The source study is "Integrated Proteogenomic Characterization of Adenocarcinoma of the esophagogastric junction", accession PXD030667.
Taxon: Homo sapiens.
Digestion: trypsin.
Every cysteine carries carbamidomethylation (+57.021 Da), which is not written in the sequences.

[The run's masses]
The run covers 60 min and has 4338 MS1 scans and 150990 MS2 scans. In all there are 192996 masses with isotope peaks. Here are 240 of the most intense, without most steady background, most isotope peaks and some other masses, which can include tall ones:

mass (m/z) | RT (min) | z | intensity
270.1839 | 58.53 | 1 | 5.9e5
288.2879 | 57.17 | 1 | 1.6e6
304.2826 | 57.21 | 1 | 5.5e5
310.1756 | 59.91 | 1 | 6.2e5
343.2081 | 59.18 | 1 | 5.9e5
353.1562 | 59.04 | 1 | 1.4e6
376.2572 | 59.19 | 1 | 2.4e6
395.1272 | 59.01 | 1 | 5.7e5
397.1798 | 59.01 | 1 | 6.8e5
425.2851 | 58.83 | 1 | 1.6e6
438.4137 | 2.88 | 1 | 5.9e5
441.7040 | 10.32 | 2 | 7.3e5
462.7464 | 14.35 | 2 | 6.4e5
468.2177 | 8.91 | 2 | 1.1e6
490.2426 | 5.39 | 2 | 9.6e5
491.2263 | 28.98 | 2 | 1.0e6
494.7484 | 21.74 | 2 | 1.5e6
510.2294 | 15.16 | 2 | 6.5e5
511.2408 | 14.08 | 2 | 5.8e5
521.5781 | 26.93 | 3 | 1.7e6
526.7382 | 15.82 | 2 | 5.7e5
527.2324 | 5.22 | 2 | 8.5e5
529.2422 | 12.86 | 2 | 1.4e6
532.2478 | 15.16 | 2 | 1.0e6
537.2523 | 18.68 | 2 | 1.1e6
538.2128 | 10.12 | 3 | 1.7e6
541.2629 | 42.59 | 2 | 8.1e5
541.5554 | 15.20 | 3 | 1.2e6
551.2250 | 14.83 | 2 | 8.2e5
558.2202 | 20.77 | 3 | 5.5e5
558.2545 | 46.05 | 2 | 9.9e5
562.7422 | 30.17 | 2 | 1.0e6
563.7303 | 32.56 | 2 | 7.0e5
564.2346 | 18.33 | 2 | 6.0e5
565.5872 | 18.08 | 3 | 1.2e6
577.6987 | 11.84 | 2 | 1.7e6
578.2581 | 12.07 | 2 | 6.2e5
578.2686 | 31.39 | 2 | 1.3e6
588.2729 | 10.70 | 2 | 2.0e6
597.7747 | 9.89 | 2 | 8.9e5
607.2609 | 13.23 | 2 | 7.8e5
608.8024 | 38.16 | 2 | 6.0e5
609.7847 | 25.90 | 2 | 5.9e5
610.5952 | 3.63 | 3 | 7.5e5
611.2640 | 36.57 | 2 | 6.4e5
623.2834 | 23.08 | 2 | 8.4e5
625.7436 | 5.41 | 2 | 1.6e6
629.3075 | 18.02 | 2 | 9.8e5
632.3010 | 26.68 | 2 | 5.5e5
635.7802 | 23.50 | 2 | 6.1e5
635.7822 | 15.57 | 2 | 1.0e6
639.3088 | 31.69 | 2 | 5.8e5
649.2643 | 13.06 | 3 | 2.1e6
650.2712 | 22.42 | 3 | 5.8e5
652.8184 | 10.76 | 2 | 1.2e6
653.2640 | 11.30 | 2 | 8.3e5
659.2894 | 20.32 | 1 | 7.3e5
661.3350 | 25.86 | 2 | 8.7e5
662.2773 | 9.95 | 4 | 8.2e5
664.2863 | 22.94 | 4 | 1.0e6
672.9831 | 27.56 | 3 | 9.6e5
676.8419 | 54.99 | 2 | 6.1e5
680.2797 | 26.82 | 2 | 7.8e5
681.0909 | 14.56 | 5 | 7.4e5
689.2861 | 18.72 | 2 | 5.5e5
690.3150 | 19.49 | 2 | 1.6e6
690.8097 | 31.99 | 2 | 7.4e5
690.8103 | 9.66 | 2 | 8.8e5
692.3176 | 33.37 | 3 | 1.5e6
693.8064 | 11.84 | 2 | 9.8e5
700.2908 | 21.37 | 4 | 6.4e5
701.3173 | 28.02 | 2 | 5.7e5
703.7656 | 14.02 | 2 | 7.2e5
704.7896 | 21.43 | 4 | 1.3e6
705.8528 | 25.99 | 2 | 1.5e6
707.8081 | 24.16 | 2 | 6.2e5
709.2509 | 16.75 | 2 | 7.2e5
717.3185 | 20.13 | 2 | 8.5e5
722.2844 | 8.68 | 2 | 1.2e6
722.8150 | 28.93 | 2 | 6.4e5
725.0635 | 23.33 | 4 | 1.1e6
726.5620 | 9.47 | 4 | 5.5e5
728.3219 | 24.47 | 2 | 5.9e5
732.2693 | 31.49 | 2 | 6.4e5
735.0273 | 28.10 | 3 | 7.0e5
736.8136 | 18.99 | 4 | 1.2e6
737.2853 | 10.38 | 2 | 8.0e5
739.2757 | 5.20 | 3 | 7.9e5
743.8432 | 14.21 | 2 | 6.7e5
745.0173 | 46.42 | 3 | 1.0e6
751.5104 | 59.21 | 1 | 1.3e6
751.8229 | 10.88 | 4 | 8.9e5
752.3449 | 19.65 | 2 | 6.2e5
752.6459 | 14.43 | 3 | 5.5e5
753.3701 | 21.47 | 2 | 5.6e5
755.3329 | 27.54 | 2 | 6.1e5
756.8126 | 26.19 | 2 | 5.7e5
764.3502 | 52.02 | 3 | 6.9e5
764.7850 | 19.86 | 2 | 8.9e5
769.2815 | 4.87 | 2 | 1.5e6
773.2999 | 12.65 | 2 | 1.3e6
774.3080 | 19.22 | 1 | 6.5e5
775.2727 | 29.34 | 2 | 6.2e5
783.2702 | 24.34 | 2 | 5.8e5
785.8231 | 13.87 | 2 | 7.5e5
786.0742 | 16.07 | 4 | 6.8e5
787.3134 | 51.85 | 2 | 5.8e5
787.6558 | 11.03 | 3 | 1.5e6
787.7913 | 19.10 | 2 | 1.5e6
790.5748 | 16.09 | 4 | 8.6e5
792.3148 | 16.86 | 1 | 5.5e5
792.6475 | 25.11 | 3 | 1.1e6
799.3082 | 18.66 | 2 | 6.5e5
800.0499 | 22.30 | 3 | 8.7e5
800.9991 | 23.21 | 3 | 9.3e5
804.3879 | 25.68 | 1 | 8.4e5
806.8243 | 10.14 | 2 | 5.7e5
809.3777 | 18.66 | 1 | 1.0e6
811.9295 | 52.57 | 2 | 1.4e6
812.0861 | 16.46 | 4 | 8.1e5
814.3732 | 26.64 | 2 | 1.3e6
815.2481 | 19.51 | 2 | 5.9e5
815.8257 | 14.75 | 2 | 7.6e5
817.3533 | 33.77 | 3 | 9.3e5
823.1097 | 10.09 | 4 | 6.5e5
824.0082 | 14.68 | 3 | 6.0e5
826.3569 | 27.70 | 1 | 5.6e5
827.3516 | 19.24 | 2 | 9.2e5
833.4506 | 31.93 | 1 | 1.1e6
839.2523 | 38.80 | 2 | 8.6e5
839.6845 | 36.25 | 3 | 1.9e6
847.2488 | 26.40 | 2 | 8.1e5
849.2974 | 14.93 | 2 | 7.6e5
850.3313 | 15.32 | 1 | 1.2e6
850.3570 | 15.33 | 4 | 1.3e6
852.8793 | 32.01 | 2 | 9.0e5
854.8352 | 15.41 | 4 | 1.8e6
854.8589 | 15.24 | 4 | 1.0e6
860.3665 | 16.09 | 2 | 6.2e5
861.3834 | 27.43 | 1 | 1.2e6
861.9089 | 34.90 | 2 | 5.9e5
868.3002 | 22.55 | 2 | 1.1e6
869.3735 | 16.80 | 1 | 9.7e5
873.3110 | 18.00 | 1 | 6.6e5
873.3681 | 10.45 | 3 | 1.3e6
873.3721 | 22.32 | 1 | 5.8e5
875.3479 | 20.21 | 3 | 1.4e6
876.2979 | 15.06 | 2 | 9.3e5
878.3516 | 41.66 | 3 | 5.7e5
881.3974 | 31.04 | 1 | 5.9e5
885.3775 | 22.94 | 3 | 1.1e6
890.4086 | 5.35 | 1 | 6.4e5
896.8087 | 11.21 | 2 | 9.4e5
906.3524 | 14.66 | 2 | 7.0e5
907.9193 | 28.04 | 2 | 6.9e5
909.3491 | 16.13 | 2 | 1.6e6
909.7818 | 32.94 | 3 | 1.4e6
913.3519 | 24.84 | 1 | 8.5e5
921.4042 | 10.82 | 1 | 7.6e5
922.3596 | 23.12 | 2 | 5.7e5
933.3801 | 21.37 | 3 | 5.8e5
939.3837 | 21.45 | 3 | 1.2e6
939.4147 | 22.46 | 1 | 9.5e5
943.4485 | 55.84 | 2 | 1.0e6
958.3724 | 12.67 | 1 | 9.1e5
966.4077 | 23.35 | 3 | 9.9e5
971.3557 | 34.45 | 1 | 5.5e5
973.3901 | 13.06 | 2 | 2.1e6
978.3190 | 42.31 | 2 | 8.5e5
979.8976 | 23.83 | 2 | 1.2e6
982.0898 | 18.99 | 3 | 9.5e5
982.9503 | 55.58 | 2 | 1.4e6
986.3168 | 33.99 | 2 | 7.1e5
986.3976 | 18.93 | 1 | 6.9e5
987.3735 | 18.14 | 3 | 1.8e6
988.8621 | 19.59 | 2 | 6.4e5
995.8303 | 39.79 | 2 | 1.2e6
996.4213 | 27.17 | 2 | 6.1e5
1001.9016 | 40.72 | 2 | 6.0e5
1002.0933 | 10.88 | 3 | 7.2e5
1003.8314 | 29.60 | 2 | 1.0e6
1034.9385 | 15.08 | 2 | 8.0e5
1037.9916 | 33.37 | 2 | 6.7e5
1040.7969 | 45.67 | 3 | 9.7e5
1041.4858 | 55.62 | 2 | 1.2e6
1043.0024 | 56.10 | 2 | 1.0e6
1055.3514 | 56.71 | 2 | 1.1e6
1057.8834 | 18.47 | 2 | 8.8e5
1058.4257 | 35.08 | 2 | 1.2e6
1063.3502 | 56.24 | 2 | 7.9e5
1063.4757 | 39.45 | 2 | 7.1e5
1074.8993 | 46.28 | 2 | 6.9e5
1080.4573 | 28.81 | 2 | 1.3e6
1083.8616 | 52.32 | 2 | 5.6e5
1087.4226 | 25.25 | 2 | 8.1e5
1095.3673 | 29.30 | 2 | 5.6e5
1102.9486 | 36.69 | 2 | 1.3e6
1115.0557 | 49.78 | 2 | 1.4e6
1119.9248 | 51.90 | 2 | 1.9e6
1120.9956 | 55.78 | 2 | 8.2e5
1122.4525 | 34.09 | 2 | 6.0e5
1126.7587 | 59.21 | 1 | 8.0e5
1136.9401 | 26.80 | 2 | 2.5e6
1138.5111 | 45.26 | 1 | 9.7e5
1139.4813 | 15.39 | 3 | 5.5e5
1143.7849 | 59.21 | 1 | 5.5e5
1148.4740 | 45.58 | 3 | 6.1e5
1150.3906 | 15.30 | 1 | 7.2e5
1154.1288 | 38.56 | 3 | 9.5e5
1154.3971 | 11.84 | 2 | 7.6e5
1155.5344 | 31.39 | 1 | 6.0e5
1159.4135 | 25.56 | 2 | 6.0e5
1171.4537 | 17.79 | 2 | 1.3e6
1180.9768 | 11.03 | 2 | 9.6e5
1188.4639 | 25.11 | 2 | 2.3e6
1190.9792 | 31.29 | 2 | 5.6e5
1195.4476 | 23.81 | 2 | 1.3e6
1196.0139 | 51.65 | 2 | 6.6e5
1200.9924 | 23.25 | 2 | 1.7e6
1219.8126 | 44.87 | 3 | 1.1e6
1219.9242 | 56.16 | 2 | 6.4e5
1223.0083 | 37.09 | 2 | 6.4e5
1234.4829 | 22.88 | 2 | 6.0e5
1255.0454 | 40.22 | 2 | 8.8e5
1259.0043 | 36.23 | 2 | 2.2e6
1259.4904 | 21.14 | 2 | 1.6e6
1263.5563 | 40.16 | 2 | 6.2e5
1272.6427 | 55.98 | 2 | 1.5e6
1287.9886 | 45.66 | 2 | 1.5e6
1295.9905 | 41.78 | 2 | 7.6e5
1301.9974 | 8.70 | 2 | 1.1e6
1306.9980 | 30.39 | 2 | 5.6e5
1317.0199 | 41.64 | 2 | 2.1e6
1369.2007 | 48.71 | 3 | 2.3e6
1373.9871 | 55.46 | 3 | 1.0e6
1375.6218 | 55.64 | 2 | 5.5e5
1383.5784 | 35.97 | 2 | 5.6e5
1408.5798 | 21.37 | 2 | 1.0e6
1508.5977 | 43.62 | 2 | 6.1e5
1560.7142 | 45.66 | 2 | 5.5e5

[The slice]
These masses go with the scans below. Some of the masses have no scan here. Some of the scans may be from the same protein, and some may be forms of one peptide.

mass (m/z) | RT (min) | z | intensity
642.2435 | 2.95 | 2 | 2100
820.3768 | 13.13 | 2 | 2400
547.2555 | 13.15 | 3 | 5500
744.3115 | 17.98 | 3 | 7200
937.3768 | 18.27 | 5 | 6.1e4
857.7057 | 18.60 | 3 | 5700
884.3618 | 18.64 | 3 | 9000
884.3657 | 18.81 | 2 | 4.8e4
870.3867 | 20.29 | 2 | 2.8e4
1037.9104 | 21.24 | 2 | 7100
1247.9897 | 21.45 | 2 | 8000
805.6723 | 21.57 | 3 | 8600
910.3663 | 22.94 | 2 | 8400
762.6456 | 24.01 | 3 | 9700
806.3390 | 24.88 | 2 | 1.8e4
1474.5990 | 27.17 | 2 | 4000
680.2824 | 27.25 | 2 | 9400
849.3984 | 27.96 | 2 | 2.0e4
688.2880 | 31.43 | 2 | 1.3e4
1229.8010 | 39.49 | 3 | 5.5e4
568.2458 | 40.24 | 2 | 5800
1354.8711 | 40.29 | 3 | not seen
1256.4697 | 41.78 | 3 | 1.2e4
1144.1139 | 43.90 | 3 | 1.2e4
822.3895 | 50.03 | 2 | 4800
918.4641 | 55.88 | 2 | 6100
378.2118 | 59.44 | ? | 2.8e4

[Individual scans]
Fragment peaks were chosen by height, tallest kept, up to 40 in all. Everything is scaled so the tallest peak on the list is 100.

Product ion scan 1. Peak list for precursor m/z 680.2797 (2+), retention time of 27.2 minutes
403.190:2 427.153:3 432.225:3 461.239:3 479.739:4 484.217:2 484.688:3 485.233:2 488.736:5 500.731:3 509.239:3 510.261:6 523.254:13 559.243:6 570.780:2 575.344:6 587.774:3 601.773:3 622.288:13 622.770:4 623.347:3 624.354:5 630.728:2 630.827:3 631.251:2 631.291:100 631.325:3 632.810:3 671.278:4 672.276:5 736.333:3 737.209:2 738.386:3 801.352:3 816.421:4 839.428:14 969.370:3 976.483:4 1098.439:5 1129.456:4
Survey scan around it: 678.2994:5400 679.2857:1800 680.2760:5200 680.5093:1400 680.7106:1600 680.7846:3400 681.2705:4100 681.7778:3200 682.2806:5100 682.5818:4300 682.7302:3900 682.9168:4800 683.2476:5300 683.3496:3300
Explained peaks: 510.261 -> y4, 623.347 -> y5, 738.386 -> y6, 839.428 -> y7, 976.483 -> y8, 737.209 -> b6, 479.739 -> y8-H2O^2, 523.254 -> y9-H3PO4^2, 587.774 -> y10-H3PO4^2, 500.731 -> b9-H3PO4^2, 631.291 -> precursor-H3PO4^2, 671.278 -> precursor-H2O^2
ID: SES(ph)HTDLTFSR (confidence 95%)
Protein: NF-kappa-B-repressing factor (NKRF, O15226)

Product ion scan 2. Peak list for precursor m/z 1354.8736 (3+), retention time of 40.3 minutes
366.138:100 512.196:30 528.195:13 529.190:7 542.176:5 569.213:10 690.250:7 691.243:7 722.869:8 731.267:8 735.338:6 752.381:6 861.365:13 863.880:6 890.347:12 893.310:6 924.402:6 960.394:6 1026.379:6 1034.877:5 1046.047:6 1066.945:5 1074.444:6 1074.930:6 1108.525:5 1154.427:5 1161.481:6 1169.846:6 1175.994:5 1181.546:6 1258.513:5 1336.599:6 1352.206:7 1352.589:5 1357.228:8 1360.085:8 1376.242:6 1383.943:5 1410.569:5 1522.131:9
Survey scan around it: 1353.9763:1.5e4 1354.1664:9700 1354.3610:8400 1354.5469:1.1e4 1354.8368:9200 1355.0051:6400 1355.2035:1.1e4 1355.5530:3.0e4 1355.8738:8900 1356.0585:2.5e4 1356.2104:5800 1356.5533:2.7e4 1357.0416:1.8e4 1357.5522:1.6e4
Explained peaks: no ion series assigned
ID: no reliable match

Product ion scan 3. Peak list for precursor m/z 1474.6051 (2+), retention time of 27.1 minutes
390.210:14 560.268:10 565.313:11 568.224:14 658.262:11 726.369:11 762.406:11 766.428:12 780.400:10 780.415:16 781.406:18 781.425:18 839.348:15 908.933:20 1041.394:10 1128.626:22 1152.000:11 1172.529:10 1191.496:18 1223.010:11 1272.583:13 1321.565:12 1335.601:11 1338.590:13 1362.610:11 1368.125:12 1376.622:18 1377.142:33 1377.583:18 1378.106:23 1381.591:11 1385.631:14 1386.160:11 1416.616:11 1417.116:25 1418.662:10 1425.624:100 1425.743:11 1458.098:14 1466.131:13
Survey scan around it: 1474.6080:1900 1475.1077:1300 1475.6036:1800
Explained peaks: 390.210 -> y3, 780.415 -> y7, 762.406 -> y7-H2O, 1172.529 -> y21-H3PO4^2, 565.313 -> b5-H3PO4, 1338.590 -> b24-H3PO4^2, 1425.624 -> precursor-H3PO4^2
ID: LS(ph)PERSS(ph)DSESNENEPHLPHGVSQR (confidence 10%); or LS(ph)PERSSDSES(ph)NENEPHLPHGVSQR (confidence 10%); or LS(ph)PERSSDS(ph)ESNENEPHLPHGVSQR (confidence 10%); or LS(ph)PERS(ph)SDSESNENEPHLPHGVSQR (confidence 10%)
Protein: Zinc phosphodiesterase ELAC protein 2 (ELAC2, Q9BQ52), if the peptide is right

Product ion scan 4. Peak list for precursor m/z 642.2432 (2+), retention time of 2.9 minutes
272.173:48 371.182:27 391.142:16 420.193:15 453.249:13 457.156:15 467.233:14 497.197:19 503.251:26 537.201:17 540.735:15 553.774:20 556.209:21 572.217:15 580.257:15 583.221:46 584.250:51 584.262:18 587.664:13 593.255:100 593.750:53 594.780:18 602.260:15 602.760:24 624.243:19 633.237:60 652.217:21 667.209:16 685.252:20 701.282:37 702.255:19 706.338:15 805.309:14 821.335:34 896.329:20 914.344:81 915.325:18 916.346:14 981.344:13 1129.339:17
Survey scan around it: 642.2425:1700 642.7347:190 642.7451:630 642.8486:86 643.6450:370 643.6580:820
Explained peaks: 272.173 -> y2, 583.221 -> y5, 821.335 -> y7, 981.344 -> y8, 914.344 -> b9-H3PO4, 593.255 -> precursor-H3PO4^2, 633.237 -> precursor-H2O^2
ID: SSQCHTGSS(ph)PR (confidence 80%); or SSQCHT(ph)GSSPR (confidence 5%)
Protein: NF-kappa-B-repressing factor (NKRF, O15226)

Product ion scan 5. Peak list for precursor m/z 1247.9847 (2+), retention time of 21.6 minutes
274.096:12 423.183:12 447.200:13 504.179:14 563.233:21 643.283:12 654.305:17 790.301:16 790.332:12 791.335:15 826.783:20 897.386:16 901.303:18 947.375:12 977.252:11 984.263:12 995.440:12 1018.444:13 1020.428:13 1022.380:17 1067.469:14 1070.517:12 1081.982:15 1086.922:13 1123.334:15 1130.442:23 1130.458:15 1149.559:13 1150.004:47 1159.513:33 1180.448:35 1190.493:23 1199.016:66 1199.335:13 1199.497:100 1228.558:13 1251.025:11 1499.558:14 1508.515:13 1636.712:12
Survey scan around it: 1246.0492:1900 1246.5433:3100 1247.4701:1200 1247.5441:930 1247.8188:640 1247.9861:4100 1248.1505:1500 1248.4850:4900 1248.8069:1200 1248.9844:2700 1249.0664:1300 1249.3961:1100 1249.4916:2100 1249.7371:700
Explained peaks: 654.305 -> y5, 447.200 -> b4, 790.332 -> b7, 1130.458 -> y20-H3PO4^2, 1199.016 -> precursor-H3PO4^2
ID: HPPDDDLSQDS(ph)PEQEASKS(ph)PR (confidence 35%); or HPPDDDLSQDSPEQEAS(ph)KS(ph)PR (confidence 10%); or HPPDDDLSQDS(ph)PEQEAS(ph)KSPR (confidence 10%); or HPPDDDLS(ph)QDSPEQEASKS(ph)PR (confidence 5%)
Protein: Forkhead box protein J2 (FOXJ2, Q9P0K8), if the peptide is right

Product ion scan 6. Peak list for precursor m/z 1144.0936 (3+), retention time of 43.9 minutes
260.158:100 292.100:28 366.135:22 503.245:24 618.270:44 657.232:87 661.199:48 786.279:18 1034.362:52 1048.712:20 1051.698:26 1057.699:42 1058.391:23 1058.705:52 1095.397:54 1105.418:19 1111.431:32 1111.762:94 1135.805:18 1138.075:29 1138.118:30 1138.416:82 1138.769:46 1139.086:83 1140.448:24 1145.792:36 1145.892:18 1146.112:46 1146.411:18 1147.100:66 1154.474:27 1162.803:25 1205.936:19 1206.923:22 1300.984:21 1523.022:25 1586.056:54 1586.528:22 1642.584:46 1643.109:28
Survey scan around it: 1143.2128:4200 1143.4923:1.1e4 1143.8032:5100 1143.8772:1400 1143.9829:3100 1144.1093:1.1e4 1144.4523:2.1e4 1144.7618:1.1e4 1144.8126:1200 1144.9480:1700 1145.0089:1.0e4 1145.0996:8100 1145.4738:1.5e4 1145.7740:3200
Explained peaks: 260.158 -> y2, 503.245 -> y5, 618.270 -> y6, 661.199 -> b6, 1058.391 -> b18^2, 1205.936 -> b20^2, 1586.056 -> b28^2, 1642.584 -> b29^2, 1111.431 -> precursor-H3PO4^3, 1138.075 -> precursor-H2O^3, 1138.416 -> precursor-NH3^3, 1111.762 -> precursor-H3PO4^3 M+1
ID: DDGDEEGLLTHS(ph)EEELEHS(ph)QDTDADDGALQ (confidence 25%); or DDGDEEGLLT(ph)HS(ph)EEELEHSQDTDADDGALQ (confidence 15%); or DDGDEEGLLT(ph)HSEEELEHS(ph)QDTDADDGALQ (confidence 10%); or DDGDEEGLLTHS(ph)EEELEHSQDT(ph)DADDGALQ (confidence 5%)
Protein: RNA-binding protein Raly (RALY, Q9UKM9), if the peptide is right

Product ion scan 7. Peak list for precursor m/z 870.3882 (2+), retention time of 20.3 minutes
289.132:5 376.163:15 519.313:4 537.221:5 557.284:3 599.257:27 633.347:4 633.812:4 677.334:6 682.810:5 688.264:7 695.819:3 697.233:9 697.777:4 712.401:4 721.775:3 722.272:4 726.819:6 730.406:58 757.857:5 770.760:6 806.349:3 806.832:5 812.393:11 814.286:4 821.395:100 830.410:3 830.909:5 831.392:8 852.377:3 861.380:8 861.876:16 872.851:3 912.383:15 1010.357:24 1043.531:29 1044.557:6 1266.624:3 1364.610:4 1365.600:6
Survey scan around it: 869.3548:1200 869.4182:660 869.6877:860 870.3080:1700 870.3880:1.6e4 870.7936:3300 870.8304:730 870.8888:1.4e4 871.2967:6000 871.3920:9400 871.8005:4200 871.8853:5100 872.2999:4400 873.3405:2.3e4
Explained peaks: 519.313 -> y5, 633.347 -> y6, 730.406 -> y7, 1043.531 -> y10, 1364.610 -> y13, 682.810 -> y13^2, 806.349 -> y15^2, 289.132 -> b2, 376.163 -> b3, 697.233 -> b6, 1010.357 -> b9, 712.401 -> y7-H2O, 1266.624 -> y13-H3PO4, 633.812 -> y13-H3PO4^2, 677.334 -> y14-H3PO4^2, 599.257 -> b6-H3PO4, 912.383 -> b9-H3PO4, 688.264 -> b13-H2O^2, 821.395 -> precursor-H3PO4^2, 861.380 -> precursor-H2O^2, 861.876 -> precursor-NH3^2
ID: KCSPGS(ph)PTDPNATLSK (confidence 90%)
Protein: Forkhead box protein J2 (FOXJ2, Q9P0K8)

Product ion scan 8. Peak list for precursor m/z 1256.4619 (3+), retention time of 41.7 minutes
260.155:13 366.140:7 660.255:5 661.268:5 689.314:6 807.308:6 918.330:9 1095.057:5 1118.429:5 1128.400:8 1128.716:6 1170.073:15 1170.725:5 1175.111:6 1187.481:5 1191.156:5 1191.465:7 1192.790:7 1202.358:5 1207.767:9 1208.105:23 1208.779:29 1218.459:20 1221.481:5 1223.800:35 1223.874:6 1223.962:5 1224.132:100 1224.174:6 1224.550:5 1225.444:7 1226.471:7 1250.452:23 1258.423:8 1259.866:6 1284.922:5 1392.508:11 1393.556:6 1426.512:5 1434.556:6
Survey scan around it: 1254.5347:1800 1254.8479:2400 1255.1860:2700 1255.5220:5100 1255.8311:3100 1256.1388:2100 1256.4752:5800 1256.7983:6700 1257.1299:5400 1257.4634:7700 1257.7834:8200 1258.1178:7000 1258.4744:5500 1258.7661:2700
Explained peaks: 689.314 -> y7, 660.255 -> b6, 918.330 -> b8, 1118.429 -> b19^2, 1221.481 -> b21-H3PO4^2, 1223.800 -> precursor-H3PO4^3, 1250.452 -> precursor-H2O^3, 1224.132 -> precursor-H3PO4^3 M+1
ID: TRDDGDEEGLLTHS(ph)EEELEHS(ph)QDT(ph)DADDGALQ (confidence 20%); or TRDDGDEEGLLT(ph)HS(ph)EEELEHS(ph)QDTDADDGALQ (confidence 10%); or TRDDGDEEGLLT(ph)HSEEELEHS(ph)QDT(ph)DADDGALQ (confidence 10%); or TRDDGDEEGLLT(ph)HS(ph)EEELEHSQDT(ph)DADDGALQ (confidence 10%)
Protein: RNA-binding protein Raly (RALY, Q9UKM9), if the peptide is right

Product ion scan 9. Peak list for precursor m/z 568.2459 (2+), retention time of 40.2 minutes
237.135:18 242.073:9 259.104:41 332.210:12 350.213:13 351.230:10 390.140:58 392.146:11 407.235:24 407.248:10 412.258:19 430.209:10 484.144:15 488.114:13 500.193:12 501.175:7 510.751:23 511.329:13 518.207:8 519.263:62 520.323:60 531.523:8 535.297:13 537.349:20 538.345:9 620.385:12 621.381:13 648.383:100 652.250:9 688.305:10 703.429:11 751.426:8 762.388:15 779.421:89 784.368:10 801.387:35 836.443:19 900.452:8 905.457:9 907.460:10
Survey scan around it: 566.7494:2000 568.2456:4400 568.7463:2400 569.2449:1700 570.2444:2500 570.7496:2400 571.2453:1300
Explained peaks: 488.114 -> y4, 237.135 -> b2, 350.213 -> b3, 407.235 -> b4, 520.323 -> b5, 648.383 -> b6, 779.421 -> b7, 836.443 -> b8, 259.104 -> y3-H3PO4, 390.140 -> y4-H3PO4, 518.207 -> y5-H3PO4, 688.305 -> y7-H3PO4, 801.387 -> y8-H3PO4, 900.452 -> y9-H3PO4, 332.210 -> b3-H2O, 762.388 -> b7-NH3, 905.457 -> b9-H3PO4, 620.385 -> a6, 751.426 -> a7, 519.263 -> precursor-H3PO4^2, 430.209 -> internal-GLQM
ID: HVIGLQMGS(ph)N (confidence 99%)
Protein: Transgelin (TAGLN, Q01995)

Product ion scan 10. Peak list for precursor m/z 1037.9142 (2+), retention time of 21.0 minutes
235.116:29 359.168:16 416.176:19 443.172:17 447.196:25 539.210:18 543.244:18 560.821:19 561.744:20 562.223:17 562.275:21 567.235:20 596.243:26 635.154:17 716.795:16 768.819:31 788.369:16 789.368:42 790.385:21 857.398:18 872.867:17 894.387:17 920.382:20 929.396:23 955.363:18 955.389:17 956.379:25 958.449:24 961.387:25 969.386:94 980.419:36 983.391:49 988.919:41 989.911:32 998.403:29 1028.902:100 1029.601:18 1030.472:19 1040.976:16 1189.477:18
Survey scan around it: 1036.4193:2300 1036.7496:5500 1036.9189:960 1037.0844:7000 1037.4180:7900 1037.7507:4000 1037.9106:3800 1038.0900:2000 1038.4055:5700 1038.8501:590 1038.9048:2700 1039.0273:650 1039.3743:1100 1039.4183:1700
Explained peaks: 562.275 -> y5, 788.369 -> y7, 955.389 -> y8, 969.386 -> y17^2, 235.116 -> b2, 447.196 -> b4, 562.223 -> b5, 857.398 -> y8-H3PO4, 920.382 -> y17-H3PO4^2, 1189.477 -> b11-H3PO4, 988.919 -> precursor-H3PO4^2, 1028.902 -> precursor-H2O^2, 416.176 -> internal-QEAS
ID: HPPDDDLSQDS(ph)PEQEASK (confidence 85%)
Protein: Forkhead box protein J2 (FOXJ2, Q9P0K8)

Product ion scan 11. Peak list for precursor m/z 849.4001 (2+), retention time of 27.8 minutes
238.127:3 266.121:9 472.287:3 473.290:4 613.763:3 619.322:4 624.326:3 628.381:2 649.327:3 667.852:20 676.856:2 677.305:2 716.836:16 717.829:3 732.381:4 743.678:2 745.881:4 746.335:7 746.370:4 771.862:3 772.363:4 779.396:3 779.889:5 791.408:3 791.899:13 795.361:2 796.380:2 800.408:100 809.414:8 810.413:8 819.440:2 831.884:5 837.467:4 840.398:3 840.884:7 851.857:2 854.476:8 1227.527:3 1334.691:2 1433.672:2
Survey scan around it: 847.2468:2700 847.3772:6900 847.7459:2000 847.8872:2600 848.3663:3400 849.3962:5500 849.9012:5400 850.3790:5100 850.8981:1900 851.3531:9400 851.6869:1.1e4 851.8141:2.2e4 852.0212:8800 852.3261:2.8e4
Explained peaks: 472.287 -> y4, 628.381 -> y5, 854.476 -> y7, 716.836 -> y11^2, 266.121 -> b2, 677.305 -> b5, 613.763 -> b9^2, 837.467 -> y7-NH3, 619.322 -> y10-H3PO4^2, 1334.691 -> y11-H3PO4, 667.852 -> y11-H3PO4^2, 771.862 -> y12-H2O^2, 772.363 -> y12-NH3^2, 746.335 -> b6-H3PO4, 238.127 -> a2, 800.408 -> precursor-H3PO4^2, 840.398 -> precursor-H2O^2, 840.884 -> precursor-NH3^2
ID: HQPWQS(ph)PERPLSR (confidence 99%)
Protein: Zinc phosphodiesterase ELAC protein 2 (ELAC2, Q9BQ52)

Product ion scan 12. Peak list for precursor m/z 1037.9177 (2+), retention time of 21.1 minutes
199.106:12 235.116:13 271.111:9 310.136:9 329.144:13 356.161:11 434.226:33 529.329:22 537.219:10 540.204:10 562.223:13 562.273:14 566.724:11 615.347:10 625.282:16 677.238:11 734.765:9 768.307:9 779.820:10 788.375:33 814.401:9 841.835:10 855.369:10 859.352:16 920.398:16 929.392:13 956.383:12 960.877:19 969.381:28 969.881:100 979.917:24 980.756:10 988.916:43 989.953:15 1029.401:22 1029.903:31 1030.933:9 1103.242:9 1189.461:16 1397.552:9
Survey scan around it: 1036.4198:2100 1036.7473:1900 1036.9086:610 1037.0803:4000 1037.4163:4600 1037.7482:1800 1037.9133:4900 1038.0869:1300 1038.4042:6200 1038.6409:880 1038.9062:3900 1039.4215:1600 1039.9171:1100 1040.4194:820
The same precursor as scan 10 and at about the same time. Recurring here: that scan's b2, b5, y5, y7 and y17^2.
Explained peaks: 434.226 -> y4, 562.273 -> y5, 788.375 -> y7, 969.381 -> y17^2, 235.116 -> b2, 562.223 -> b5, 677.238 -> b6, 920.398 -> y17-H3PO4^2, 960.877 -> y17-NH3^2, 859.352 -> b8-H2O, 1189.461 -> b11-H3PO4, 988.916 -> precursor-H3PO4^2, 1029.401 -> precursor-NH3^2, 310.136 -> internal-PPD, 329.144 -> internal-QEA, 1029.903 -> precursor-NH3^2 M+1
ID: HPPDDDLSQDS(ph)PEQEASK (confidence 65%); or HPPDDDLS(ph)QDSPEQEASK (confidence 20%)
Protein: Forkhead box protein J2 (FOXJ2, Q9P0K8)

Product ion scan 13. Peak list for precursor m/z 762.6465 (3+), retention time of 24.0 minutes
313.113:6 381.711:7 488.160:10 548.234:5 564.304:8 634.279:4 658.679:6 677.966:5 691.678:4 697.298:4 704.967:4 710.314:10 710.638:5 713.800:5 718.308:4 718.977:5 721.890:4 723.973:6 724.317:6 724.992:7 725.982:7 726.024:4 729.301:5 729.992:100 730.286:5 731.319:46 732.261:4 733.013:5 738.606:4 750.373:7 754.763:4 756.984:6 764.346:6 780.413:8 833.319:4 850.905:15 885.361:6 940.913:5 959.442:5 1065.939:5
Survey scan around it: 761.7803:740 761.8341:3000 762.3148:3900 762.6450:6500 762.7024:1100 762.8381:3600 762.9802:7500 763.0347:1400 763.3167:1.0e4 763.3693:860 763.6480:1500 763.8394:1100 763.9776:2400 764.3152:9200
Explained peaks: 780.413 -> y7, 564.304 -> y10^2, 750.373 -> y13^2, 850.905 -> y15^2, 381.711 -> y7-H2O^2, 488.160 -> b5-H3PO4, 729.992 -> precursor-H3PO4^3, 756.984 -> precursor-NH3^3
ID: S(ph)SDSESNENEPHLPHGVSQR (confidence 30%); or SS(ph)DSESNENEPHLPHGVSQR (confidence 15%); or SSDS(ph)ESNENEPHLPHGVSQR (confidence 15%)
Protein: Zinc phosphodiesterase ELAC protein 2 (ELAC2, Q9BQ52), if the peptide is right

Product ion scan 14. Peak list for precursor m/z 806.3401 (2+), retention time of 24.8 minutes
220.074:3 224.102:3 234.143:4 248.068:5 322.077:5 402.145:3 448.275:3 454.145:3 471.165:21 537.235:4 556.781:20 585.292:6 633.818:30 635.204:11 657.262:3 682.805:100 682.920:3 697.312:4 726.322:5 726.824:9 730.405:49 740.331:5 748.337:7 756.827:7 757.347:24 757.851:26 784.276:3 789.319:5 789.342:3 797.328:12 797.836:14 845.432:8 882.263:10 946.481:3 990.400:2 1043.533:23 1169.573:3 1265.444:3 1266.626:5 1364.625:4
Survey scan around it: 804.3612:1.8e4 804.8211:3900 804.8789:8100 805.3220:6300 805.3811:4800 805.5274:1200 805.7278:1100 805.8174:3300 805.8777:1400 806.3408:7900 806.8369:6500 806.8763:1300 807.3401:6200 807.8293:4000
Compared with scan 7, this peptide measures about 128.10 Da lighter. Recurring here: scan 7's y7, y10 and y13^2. Shifted by that mass: scan 7's b3 to 248.068 (b2 here), b9 to 882.263 (b8 here).
Explained peaks: 234.143 -> y2, 448.275 -> y4, 730.405 -> y7, 845.432 -> y8, 946.481 -> y9, 1043.533 -> y10, 682.805 -> y13^2, 726.322 -> y14^2, 248.068 -> b2, 402.145 -> b4, 882.263 -> b8, 1265.444 -> b12, 556.781 -> y11-H3PO4^2, 1169.573 -> y12-H3PO4, 585.292 -> y12-H3PO4^2, 1266.626 -> y13-H3PO4, 633.818 -> y13-H3PO4^2, 471.165 -> b5-H3PO4, 220.074 -> a2, 757.347 -> precursor-H3PO4^2, 797.328 -> precursor-H2O^2, 322.077 -> internal-PGS(ph), 635.204 -> internal-PGS(ph)PTD, 726.824 -> y14^2 M+1, 757.851 -> precursor-H3PO4^2 M+1, 797.836 -> precursor-H2O^2 M+1
ID: CSPGS(ph)PTDPNATLSK (confidence 99%)
Protein: Forkhead box protein J2 (FOXJ2, Q9P0K8)

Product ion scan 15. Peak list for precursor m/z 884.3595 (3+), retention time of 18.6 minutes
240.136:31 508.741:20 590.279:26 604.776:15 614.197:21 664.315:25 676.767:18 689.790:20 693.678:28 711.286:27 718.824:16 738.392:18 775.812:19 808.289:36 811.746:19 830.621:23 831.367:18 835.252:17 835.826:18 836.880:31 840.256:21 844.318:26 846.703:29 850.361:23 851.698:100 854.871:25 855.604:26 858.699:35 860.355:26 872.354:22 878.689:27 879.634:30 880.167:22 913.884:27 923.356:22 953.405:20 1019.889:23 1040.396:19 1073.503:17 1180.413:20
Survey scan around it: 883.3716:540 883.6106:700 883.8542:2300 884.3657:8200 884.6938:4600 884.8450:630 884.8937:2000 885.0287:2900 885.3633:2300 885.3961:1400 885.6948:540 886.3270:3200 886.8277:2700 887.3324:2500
Explained peaks: 604.776 -> y10^2, 844.318 -> y14-H2O^2, 850.361 -> b15-H3PO4^2, 851.698 -> precursor-H3PO4^3, 878.689 -> precursor-NH3^3
ID: RHPPDDDLSQDS(ph)PEQEASKS(ph)PR (confidence 30%); or RHPPDDDLSQDS(ph)PEQEAS(ph)KSPR (confidence 10%); or RHPPDDDLS(ph)QDSPEQEASKS(ph)PR (confidence 10%)
Protein: Forkhead box protein J2 (FOXJ2, Q9P0K8), if the peptide is right

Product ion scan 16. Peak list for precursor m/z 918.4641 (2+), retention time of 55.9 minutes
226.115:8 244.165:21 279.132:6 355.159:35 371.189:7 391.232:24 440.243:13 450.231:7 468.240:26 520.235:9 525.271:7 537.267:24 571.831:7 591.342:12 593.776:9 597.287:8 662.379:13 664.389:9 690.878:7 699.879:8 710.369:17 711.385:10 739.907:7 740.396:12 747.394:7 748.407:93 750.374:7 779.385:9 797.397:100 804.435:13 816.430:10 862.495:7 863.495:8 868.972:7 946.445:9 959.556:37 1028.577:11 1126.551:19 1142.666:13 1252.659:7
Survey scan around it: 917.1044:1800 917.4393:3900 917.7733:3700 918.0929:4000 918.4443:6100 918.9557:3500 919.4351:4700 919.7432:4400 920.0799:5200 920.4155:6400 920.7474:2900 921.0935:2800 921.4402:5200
Explained peaks: 244.165 -> y2, 391.232 -> y3, 591.342 -> y5, 662.379 -> y6, 862.495 -> y8, 959.556 -> y9, 1126.551 -> y10, 797.397 -> y14^2, 468.240 -> b4, 597.287 -> b5, 710.369 -> b6, 1028.577 -> y10-H3PO4, 699.879 -> y13-H3PO4^2, 748.407 -> y14-H3PO4^2, 450.231 -> b4-H2O, 779.385 -> b7-H3PO4, 226.115 -> internal-PQ, 355.159 -> internal-EPQ, 371.189 -> internal-QEL
ID: LEPQELS(ph)PLSATVFPK (confidence 99%)
Protein: GON-4-like protein (GON4L, Q3T8J9) (or a close relative)

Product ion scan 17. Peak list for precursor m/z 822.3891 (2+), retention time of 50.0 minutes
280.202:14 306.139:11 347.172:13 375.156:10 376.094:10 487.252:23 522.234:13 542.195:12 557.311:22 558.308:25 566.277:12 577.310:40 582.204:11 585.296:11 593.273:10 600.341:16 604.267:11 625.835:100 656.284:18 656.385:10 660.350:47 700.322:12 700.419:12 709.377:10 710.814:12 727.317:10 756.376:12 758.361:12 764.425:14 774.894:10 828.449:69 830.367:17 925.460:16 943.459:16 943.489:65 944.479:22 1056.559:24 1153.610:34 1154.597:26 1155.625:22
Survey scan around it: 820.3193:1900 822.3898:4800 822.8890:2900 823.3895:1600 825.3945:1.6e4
Explained peaks: 600.341 -> y5, 828.449 -> y7, 1056.559 -> y9, 1153.610 -> y10, 577.310 -> y10^2, 625.835 -> y11^2, 925.460 -> y8-H2O, 660.350 -> y12-H3PO4^2, 700.322 -> y12-H2O^2
ID: EPS(ph)PPIDEVINTPR (confidence 99%)
Protein: Importin subunit alpha-7 (KPNA6, O60684)

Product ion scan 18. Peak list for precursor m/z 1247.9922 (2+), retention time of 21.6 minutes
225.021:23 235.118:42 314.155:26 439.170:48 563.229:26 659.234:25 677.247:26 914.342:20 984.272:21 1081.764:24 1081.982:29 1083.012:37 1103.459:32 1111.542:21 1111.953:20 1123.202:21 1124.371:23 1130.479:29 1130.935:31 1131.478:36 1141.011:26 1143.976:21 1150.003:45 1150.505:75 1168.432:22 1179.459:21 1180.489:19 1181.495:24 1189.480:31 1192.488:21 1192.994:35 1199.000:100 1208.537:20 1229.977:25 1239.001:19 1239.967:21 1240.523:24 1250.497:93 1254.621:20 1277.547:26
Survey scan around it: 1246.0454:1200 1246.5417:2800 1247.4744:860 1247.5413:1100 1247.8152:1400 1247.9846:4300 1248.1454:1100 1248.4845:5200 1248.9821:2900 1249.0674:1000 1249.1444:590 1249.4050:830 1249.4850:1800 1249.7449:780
Relative to scan 10, the neutral mass is about 420.16 Da heavier. Shared peaks include scan 10's b2. Shifted by that mass, divided by the ion's charge: scan 10's y7 to 1208.537 (y10 here), y17^2 to 1179.459 (y20^2 here).
Explained peaks: 439.170 -> y3, 1208.537 -> y10, 1130.935 -> y19^2, 1179.459 -> y20^2, 235.118 -> b2, 677.247 -> b6, 1277.547 -> y11-H3PO4, 1130.479 -> y20-H3PO4^2, 1189.480 -> b11-H3PO4, 1111.953 -> b20-H3PO4^2, 1199.000 -> precursor-H3PO4^2
ID: HPPDDDLSQDS(ph)PEQEASKS(ph)PR (confidence 65%); or HPPDDDLSQDS(ph)PEQEAS(ph)KSPR (confidence 20%)
Protein: Forkhead box protein J2 (FOXJ2, Q9P0K8)

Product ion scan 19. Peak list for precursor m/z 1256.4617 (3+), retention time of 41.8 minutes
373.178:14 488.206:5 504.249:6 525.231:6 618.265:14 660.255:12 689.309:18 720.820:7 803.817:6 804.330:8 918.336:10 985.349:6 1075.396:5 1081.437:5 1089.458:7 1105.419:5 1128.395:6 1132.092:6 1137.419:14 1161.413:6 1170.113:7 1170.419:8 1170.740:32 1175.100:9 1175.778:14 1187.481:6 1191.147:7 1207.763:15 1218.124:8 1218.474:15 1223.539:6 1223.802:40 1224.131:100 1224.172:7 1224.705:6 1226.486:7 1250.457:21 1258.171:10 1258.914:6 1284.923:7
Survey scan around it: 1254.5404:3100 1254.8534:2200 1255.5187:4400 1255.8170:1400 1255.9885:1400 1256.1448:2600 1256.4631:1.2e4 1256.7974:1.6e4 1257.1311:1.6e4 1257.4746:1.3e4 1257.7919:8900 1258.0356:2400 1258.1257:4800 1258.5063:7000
Explained peaks: 618.265 -> y6, 689.309 -> y7, 804.330 -> y8, 985.349 -> y9, 1170.740 -> y30^3, 373.178 -> b3, 488.206 -> b4, 660.255 -> b6, 918.336 -> b8, 803.817 -> b14^2, 1223.802 -> precursor-H3PO4^3, 1250.457 -> precursor-H2O^3, 1224.131 -> precursor-H3PO4^3 M+1
ID: TRDDGDEEGLLTHS(ph)EEELEHS(ph)QDT(ph)DADDGALQ (confidence 40%); or TRDDGDEEGLLT(ph)HSEEELEHS(ph)QDT(ph)DADDGALQ (confidence 20%); or TRDDGDEEGLLT(ph)HS(ph)EEELEHS(ph)QDTDADDGALQ (confidence 20%); or TRDDGDEEGLLT(ph)HS(ph)EEELEHSQDT(ph)DADDGALQ (confidence 5%)
Protein: RNA-binding protein Raly (RALY, Q9UKM9)

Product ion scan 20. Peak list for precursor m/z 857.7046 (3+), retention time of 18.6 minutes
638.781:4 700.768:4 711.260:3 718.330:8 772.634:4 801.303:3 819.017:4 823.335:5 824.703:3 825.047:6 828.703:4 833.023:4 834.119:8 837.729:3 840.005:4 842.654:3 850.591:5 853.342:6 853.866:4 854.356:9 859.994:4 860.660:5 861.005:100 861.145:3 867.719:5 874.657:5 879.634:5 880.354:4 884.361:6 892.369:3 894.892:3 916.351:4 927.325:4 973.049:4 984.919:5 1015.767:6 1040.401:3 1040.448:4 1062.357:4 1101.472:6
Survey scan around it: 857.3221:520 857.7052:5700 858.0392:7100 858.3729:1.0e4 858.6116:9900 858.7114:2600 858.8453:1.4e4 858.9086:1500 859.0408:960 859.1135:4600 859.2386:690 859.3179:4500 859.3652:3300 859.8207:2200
Explained peaks: 984.919 -> y17^2, 718.330 -> b6, 638.781 -> b11^2, 1101.472 -> b20-H3PO4^2, 825.047 -> precursor-H3PO4^3
ID: RHPPDDDLSQDSPEQEASKS(ph)PR (confidence 35%); or RHPPDDDLSQDS(ph)PEQEASKSPR (confidence 10%); or RHPPDDDLSQDSPEQEAS(ph)KSPR (confidence 10%)
Protein: Forkhead box protein J2 (FOXJ2, Q9P0K8), if the peptide is right

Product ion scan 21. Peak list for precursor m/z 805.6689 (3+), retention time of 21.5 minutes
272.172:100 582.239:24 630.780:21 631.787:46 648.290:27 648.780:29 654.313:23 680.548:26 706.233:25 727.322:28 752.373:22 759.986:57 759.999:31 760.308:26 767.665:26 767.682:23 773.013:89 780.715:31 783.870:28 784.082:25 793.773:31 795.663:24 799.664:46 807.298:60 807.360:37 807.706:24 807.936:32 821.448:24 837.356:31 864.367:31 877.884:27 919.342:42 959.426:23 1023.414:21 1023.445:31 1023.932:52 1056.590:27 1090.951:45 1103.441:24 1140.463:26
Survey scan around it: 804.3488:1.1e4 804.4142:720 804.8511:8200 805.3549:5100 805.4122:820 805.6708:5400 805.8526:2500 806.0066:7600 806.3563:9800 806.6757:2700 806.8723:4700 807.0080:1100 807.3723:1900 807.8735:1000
Explained peaks: 272.172 -> y2, 648.290 -> y11^2, 1090.951 -> y19^2, 759.986 -> y20^3, 837.356 -> y7-NH3, 1103.441 -> b10-NH3, 1023.445 -> b19-H3PO4^2, 773.013 -> precursor-H3PO4^3, 799.664 -> precursor-H2O^3
ID: HPPDDDLSQDSPEQEASKS(ph)PR (confidence 50%); or HPPDDDLSQDSPEQEAS(ph)KSPR (confidence 5%)
Protein: Forkhead box protein J2 (FOXJ2, Q9P0K8), if the peptide is right

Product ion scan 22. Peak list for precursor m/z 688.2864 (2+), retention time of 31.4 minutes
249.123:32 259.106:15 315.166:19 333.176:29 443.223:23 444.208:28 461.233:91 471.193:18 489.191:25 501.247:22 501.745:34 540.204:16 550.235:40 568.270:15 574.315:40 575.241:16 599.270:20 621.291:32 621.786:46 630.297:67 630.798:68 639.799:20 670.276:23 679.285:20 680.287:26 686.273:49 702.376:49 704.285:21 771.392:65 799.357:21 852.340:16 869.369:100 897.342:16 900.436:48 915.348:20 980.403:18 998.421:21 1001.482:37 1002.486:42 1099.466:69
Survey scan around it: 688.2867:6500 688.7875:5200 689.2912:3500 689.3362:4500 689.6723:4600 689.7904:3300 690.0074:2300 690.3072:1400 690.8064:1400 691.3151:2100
Explained peaks: 333.176 -> y3, 461.233 -> y4, 574.315 -> y5, 702.376 -> y6, 869.369 -> y7, 998.421 -> y8, 1099.466 -> y9, 550.235 -> y9^2, 915.348 -> b7, 315.166 -> y3-H2O, 443.223 -> y4-H2O, 444.208 -> y4-NH3, 771.392 -> y7-H3PO4, 852.340 -> y7-NH3, 900.436 -> y8-H3PO4, 980.403 -> y8-H2O, 1001.482 -> y9-H3PO4, 501.247 -> y9-H3PO4^2, 259.106 -> b2-H2O, 489.191 -> b4-H2O, 704.285 -> b6-H3PO4, 897.342 -> b7-H2O, 249.123 -> a2, 679.285 -> precursor-H2O^2, 1002.486 -> y9-H3PO4 M+1
ID: EFTES(ph)QLQEGK (confidence 99%)
Protein: Transgelin (TAGLN, Q01995)

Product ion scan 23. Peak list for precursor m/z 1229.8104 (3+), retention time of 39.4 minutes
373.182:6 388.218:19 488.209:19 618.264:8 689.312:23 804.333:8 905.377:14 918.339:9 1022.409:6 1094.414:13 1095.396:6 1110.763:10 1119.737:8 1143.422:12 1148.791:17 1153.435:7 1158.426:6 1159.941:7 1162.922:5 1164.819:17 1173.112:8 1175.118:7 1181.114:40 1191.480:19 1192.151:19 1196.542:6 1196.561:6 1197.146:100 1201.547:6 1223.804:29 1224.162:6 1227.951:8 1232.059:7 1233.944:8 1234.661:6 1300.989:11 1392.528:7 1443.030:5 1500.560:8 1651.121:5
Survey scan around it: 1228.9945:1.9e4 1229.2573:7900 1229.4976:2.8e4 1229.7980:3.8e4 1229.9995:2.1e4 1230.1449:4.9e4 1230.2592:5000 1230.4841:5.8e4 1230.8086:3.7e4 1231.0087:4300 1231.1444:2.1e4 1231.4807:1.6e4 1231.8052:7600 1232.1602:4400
Explained peaks: 388.218 -> y4, 618.264 -> y6, 689.312 -> y7, 804.333 -> y8, 905.377 -> y9, 1153.435 -> y20^2, 373.182 -> b3, 488.209 -> b4, 918.339 -> b8, 1201.547 -> b11, 1158.426 -> b19^2, 1197.146 -> precursor-H3PO4^3, 1223.804 -> precursor-H2O^3
ID: TRDDGDEEGLLT(ph)HS(ph)EEELEHSQDTDADDGALQ (confidence 50%); or TRDDGDEEGLLT(ph)HSEEELEHS(ph)QDTDADDGALQ (confidence 20%); or TRDDGDEEGLLTHS(ph)EEELEHS(ph)QDTDADDGALQ (confidence 15%)
Protein: RNA-binding protein Raly (RALY, Q9UKM9)

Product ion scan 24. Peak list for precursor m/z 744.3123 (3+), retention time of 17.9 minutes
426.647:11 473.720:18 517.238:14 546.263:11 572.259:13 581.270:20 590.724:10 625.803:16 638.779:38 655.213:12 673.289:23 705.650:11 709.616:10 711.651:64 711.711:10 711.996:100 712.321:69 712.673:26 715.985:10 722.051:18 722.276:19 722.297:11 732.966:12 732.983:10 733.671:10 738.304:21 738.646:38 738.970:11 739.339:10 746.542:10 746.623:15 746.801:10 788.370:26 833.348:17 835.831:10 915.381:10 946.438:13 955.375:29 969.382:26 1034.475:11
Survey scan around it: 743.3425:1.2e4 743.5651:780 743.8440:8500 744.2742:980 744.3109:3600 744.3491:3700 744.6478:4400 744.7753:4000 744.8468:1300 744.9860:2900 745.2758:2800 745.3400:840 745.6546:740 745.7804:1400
Relative to scan 10, this peptide measures about 156.10 Da heavier. Recurring here: that scan's y7, y8 and y17^2.
Explained peaks: 788.370 -> y7, 955.375 -> y8, 969.382 -> y17^2, 833.348 -> b7, 946.438 -> b8, 473.720 -> b8^2, 517.238 -> b9^2, 581.270 -> b10^2, 638.779 -> b11^2, 722.276 -> b12^2, 590.724 -> y10-H2O^2, 572.259 -> b10-H2O^2, 673.289 -> b12-H3PO4^2, 711.651 -> precursor-H3PO4^3, 738.304 -> precursor-H2O^3, 738.646 -> precursor-NH3^3
ID: RHPPDDDLSQDS(ph)PEQEASK (confidence 90%)
Protein: Forkhead box protein J2 (FOXJ2, Q9P0K8)

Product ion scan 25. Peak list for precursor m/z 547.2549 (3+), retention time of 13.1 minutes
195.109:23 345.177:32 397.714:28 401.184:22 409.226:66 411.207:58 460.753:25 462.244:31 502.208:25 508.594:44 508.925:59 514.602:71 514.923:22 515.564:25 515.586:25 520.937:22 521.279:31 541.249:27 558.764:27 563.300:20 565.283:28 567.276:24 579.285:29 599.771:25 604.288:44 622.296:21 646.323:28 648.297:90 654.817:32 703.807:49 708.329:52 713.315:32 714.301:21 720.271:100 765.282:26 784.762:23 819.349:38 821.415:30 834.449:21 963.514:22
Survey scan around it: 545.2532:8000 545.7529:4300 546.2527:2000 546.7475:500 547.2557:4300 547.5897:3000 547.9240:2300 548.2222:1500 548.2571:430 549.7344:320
Explained peaks: 409.226 -> y3, 720.271 -> y6, 819.349 -> y7, 599.771 -> y10^2, 648.297 -> y11^2, 345.177 -> b3, 579.285 -> b5, 708.329 -> b6, 821.415 -> b7, 411.207 -> b7^2, 460.753 -> b8^2, 565.283 -> y5-H3PO4, 622.296 -> y6-H3PO4, 834.449 -> y8-H3PO4, 963.514 -> y9-H3PO4, 703.807 -> y12-H2O^2, 567.276 -> b11-H3PO4^2, 514.602 -> precursor-H3PO4^3, 541.249 -> precursor-H2O^3
ID: SKEPHELVGSS(ph)PHR (confidence 95%)
Protein: GON-4-like protein (GON4L, Q3T8J9)

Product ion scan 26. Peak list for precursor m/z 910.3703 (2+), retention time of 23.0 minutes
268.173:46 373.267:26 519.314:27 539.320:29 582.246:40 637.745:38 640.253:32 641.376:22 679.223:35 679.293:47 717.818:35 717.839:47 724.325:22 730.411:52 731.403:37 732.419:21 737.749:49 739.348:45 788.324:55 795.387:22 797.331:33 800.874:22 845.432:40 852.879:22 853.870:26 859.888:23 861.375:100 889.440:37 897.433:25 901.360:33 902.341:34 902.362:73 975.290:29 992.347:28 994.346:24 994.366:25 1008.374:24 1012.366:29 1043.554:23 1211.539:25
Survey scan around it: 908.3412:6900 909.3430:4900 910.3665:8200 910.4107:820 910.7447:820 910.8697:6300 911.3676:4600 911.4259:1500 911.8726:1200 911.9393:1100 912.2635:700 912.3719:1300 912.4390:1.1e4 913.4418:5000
Against scan 7, the neutral mass is about 79.96 Da heavier. Shared peaks include that scan's y5, y7 and y10.
Explained peaks: 519.314 -> y5, 730.411 -> y7, 845.432 -> y8, 1043.554 -> y10, 975.290 -> b8, 797.331 -> y15-H3PO4^2, 679.223 -> b6-H3PO4, 992.347 -> b9-H3PO4, 637.745 -> b12-H3PO4^2, 788.324 -> b15-H3PO4^2, 861.375 -> precursor-H3PO4^2, 901.360 -> precursor-H2O^2
ID: KCS(ph)PGS(ph)PTDPNATLSK (confidence 90%)
Protein: Forkhead box protein J2 (FOXJ2, Q9P0K8)

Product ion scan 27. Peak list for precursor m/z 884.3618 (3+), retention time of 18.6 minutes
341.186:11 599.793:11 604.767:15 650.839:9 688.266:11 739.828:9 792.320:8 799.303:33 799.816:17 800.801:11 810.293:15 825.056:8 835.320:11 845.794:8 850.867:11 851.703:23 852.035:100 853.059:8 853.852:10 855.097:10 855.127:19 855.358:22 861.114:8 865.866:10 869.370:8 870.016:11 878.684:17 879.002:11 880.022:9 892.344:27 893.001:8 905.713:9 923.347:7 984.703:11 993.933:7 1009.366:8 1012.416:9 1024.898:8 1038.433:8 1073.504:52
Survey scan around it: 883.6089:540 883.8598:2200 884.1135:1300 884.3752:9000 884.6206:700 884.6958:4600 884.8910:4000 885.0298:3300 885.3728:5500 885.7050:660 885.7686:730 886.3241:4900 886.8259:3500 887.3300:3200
Explained peaks: 604.767 -> y10^2, 688.266 -> y11^2, 1024.898 -> y17^2, 835.320 -> b14^2, 800.801 -> y13-H2O^2, 993.933 -> b18-H3PO4^2, 851.703 -> precursor-H3PO4^3, 878.684 -> precursor-NH3^3
ID: RHPPDDDLSQDS(ph)PEQEASKS(ph)PR (confidence 50%); or RHPPDDDLSQDS(ph)PEQEAS(ph)KSPR (confidence 5%)
Protein: Forkhead box protein J2 (FOXJ2, Q9P0K8), if the peptide is right

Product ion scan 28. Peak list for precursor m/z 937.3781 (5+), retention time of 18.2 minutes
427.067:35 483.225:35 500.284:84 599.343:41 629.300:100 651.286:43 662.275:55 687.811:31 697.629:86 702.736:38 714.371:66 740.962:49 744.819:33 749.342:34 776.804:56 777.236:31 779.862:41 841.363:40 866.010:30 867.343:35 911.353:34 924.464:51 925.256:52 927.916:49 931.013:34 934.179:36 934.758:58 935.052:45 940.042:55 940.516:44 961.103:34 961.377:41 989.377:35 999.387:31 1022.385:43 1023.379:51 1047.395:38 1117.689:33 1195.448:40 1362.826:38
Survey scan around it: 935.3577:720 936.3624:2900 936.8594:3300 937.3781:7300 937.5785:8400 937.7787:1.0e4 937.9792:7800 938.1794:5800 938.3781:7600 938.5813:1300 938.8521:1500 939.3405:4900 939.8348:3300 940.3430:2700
Explained peaks: no ion series assigned
ID: no confident match

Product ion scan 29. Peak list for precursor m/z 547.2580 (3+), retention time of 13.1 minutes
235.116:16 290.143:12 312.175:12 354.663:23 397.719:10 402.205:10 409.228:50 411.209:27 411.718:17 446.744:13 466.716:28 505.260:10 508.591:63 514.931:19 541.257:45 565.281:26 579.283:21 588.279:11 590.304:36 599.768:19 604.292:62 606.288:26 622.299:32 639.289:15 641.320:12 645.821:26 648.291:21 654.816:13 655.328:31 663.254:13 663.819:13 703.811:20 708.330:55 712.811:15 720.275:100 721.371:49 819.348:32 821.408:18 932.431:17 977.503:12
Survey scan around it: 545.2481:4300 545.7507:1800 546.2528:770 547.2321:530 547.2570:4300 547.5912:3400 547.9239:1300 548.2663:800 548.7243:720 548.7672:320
The same precursor as scan 25 and at about the same time. Shared peaks include that scan's b6, b7, b7^2, y3, y6, y7, y10^2 and y11^2.
Explained peaks: 312.175 -> y2, 409.228 -> y3, 663.254 -> y5, 720.275 -> y6, 819.348 -> y7, 932.431 -> y8, 466.716 -> y8^2, 599.768 -> y10^2, 648.291 -> y11^2, 712.811 -> y12^2, 579.283 -> b5, 290.143 -> b5^2, 708.330 -> b6, 354.663 -> b6^2, 821.408 -> b7, 411.209 -> b7^2, 977.503 -> b9, 565.281 -> y5-H3PO4, 622.299 -> y6-H3PO4, 721.371 -> y7-H3PO4, 639.289 -> y11-H2O^2, 663.819 -> y12-H3PO4^2, 703.811 -> y12-H2O^2, 402.205 -> b7-H2O^2, 541.257 -> precursor-H2O^3, 235.116 -> internal-PH
ID: SKEPHELVGSS(ph)PHR (confidence 90%); or SKEPHELVGS(ph)SPHR (confidence 5%)
Protein: GON-4-like protein (GON4L, Q3T8J9)

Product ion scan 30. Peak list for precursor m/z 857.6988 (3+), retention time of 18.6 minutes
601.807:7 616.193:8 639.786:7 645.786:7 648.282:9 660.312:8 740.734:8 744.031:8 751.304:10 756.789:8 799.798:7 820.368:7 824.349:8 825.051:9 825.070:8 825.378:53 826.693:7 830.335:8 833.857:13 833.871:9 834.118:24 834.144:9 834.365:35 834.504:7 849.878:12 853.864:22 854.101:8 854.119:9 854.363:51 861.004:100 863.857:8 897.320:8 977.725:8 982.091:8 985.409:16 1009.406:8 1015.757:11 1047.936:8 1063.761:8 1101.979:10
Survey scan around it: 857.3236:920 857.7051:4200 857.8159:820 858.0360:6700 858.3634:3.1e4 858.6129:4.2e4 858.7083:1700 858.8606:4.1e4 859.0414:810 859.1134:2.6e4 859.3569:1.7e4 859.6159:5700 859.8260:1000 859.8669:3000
Explained peaks: 854.363 -> y7, 648.282 -> y11^2, 825.051 -> precursor-H3PO4^3
ID: RHPPDDDLSQDSPEQEASKS(ph)PR (confidence 35%); or RHPPDDDLSQDSPEQEAS(ph)KSPR (confidence 15%); or RHPPDDDLSQDS(ph)PEQEASKSPR (confidence 10%); or GRHGSGSGHSSSHGQHGSGS(ph)GRSSSR picked at isotope +1 (confidence 10%)
Protein: Forkhead box protein J2 (FOXJ2, Q9P0K8), if the peptide is right

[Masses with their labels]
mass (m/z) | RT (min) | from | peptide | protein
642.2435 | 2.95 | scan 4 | SSQCHTGSS(ph)PR (site uncertain) | NKRF
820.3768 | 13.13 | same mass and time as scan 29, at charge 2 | SKEPHELVGSS(ph)PHR (site uncertain) | GON4L
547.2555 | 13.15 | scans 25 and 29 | SKEPHELVGSS(ph)PHR | GON4L
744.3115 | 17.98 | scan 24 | RHPPDDDLSQDS(ph)PEQEASK | FOXJ2
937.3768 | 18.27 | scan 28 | unassigned | -
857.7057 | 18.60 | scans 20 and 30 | RHPPDDDLSQDSPEQEASKS(ph)PR (only a guess) | FOXJ2, if the peptide is right
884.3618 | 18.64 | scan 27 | RHPPDDDLSQDS(ph)PEQEASKS(ph)PR (only a guess) | FOXJ2, if the peptide is right
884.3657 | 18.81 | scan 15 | RHPPDDDLSQDS(ph)PEQEASKS(ph)PR (only a guess) | FOXJ2, if the peptide is right
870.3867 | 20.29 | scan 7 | KCSPGS(ph)PTDPNATLSK | FOXJ2
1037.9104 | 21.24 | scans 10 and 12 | HPPDDDLSQDS(ph)PEQEASK | FOXJ2
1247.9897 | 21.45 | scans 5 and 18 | HPPDDDLSQDS(ph)PEQEASKS(ph)PR (site uncertain) | FOXJ2
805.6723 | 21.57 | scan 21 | HPPDDDLSQDSPEQEASKS(ph)PR (uncertain) | FOXJ2, if the peptide is right
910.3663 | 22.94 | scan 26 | KCS(ph)PGS(ph)PTDPNATLSK | FOXJ2
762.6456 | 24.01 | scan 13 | S(ph)SDSESNENEPHLPHGVSQR (only a guess) | ELAC2, if the peptide is right
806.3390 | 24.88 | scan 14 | CSPGS(ph)PTDPNATLSK | FOXJ2
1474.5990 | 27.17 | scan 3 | LS(ph)PERSS(ph)DSESNENEPHLPHGVSQR (only a guess) | ELAC2, if the peptide is right
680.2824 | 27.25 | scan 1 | SES(ph)HTDLTFSR | NKRF
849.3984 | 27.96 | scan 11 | HQPWQS(ph)PERPLSR | ELAC2
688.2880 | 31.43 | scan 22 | EFTES(ph)QLQEGK | TAGLN
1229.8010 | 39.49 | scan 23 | TRDDGDEEGLLT(ph)HS(ph)EEELEHSQDTDADDGALQ (site uncertain) | RALY
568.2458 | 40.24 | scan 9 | HVIGLQMGS(ph)N | TAGLN
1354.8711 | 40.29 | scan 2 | unassigned | -
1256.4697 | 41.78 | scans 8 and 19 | TRDDGDEEGLLTHS(ph)EEELEHS(ph)QDT(ph)DADDGALQ (site uncertain) | RALY
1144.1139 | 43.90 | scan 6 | DDGDEEGLLTHS(ph)EEELEHS(ph)QDTDADDGALQ (only a guess) | RALY, if the peptide is right
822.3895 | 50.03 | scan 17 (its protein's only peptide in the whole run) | EPS(ph)PPIDEVINTPR | KPNA6 (rests on one peptide)
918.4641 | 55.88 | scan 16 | LEPQELS(ph)PLSATVFPK | GON4L (or a close relative)
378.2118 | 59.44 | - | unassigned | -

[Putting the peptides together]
- Scans 1 and 4: 2 peptides of NF-kappa-B-repressing factor (NKRF, O15226). These scans cover residues 421-431 and 616-626 of its 690 residues.
- Scans 7, 10, 12, 14, 18, 24 and 26: 5 peptides of Forkhead box protein J2 (FOXJ2, Q9P0K8). These scans cover residues 41-56 and 153-174 of its 574 residues. Scans 5, 15, 20, 21, 27 and 30 may belong here too.
- Scans 9 and 22: 2 peptides of Transgelin (TAGLN, Q01995). These scans cover residues 162-182 of its 201 residues.
- Scans 16, 25 and 29: 2 peptides of GON-4-like protein (GON4L, Q3T8J9). These scans cover residues 1249-1264 and 1886-1899 of its 2241 residues. 1 of the peptides could also come from a close relative.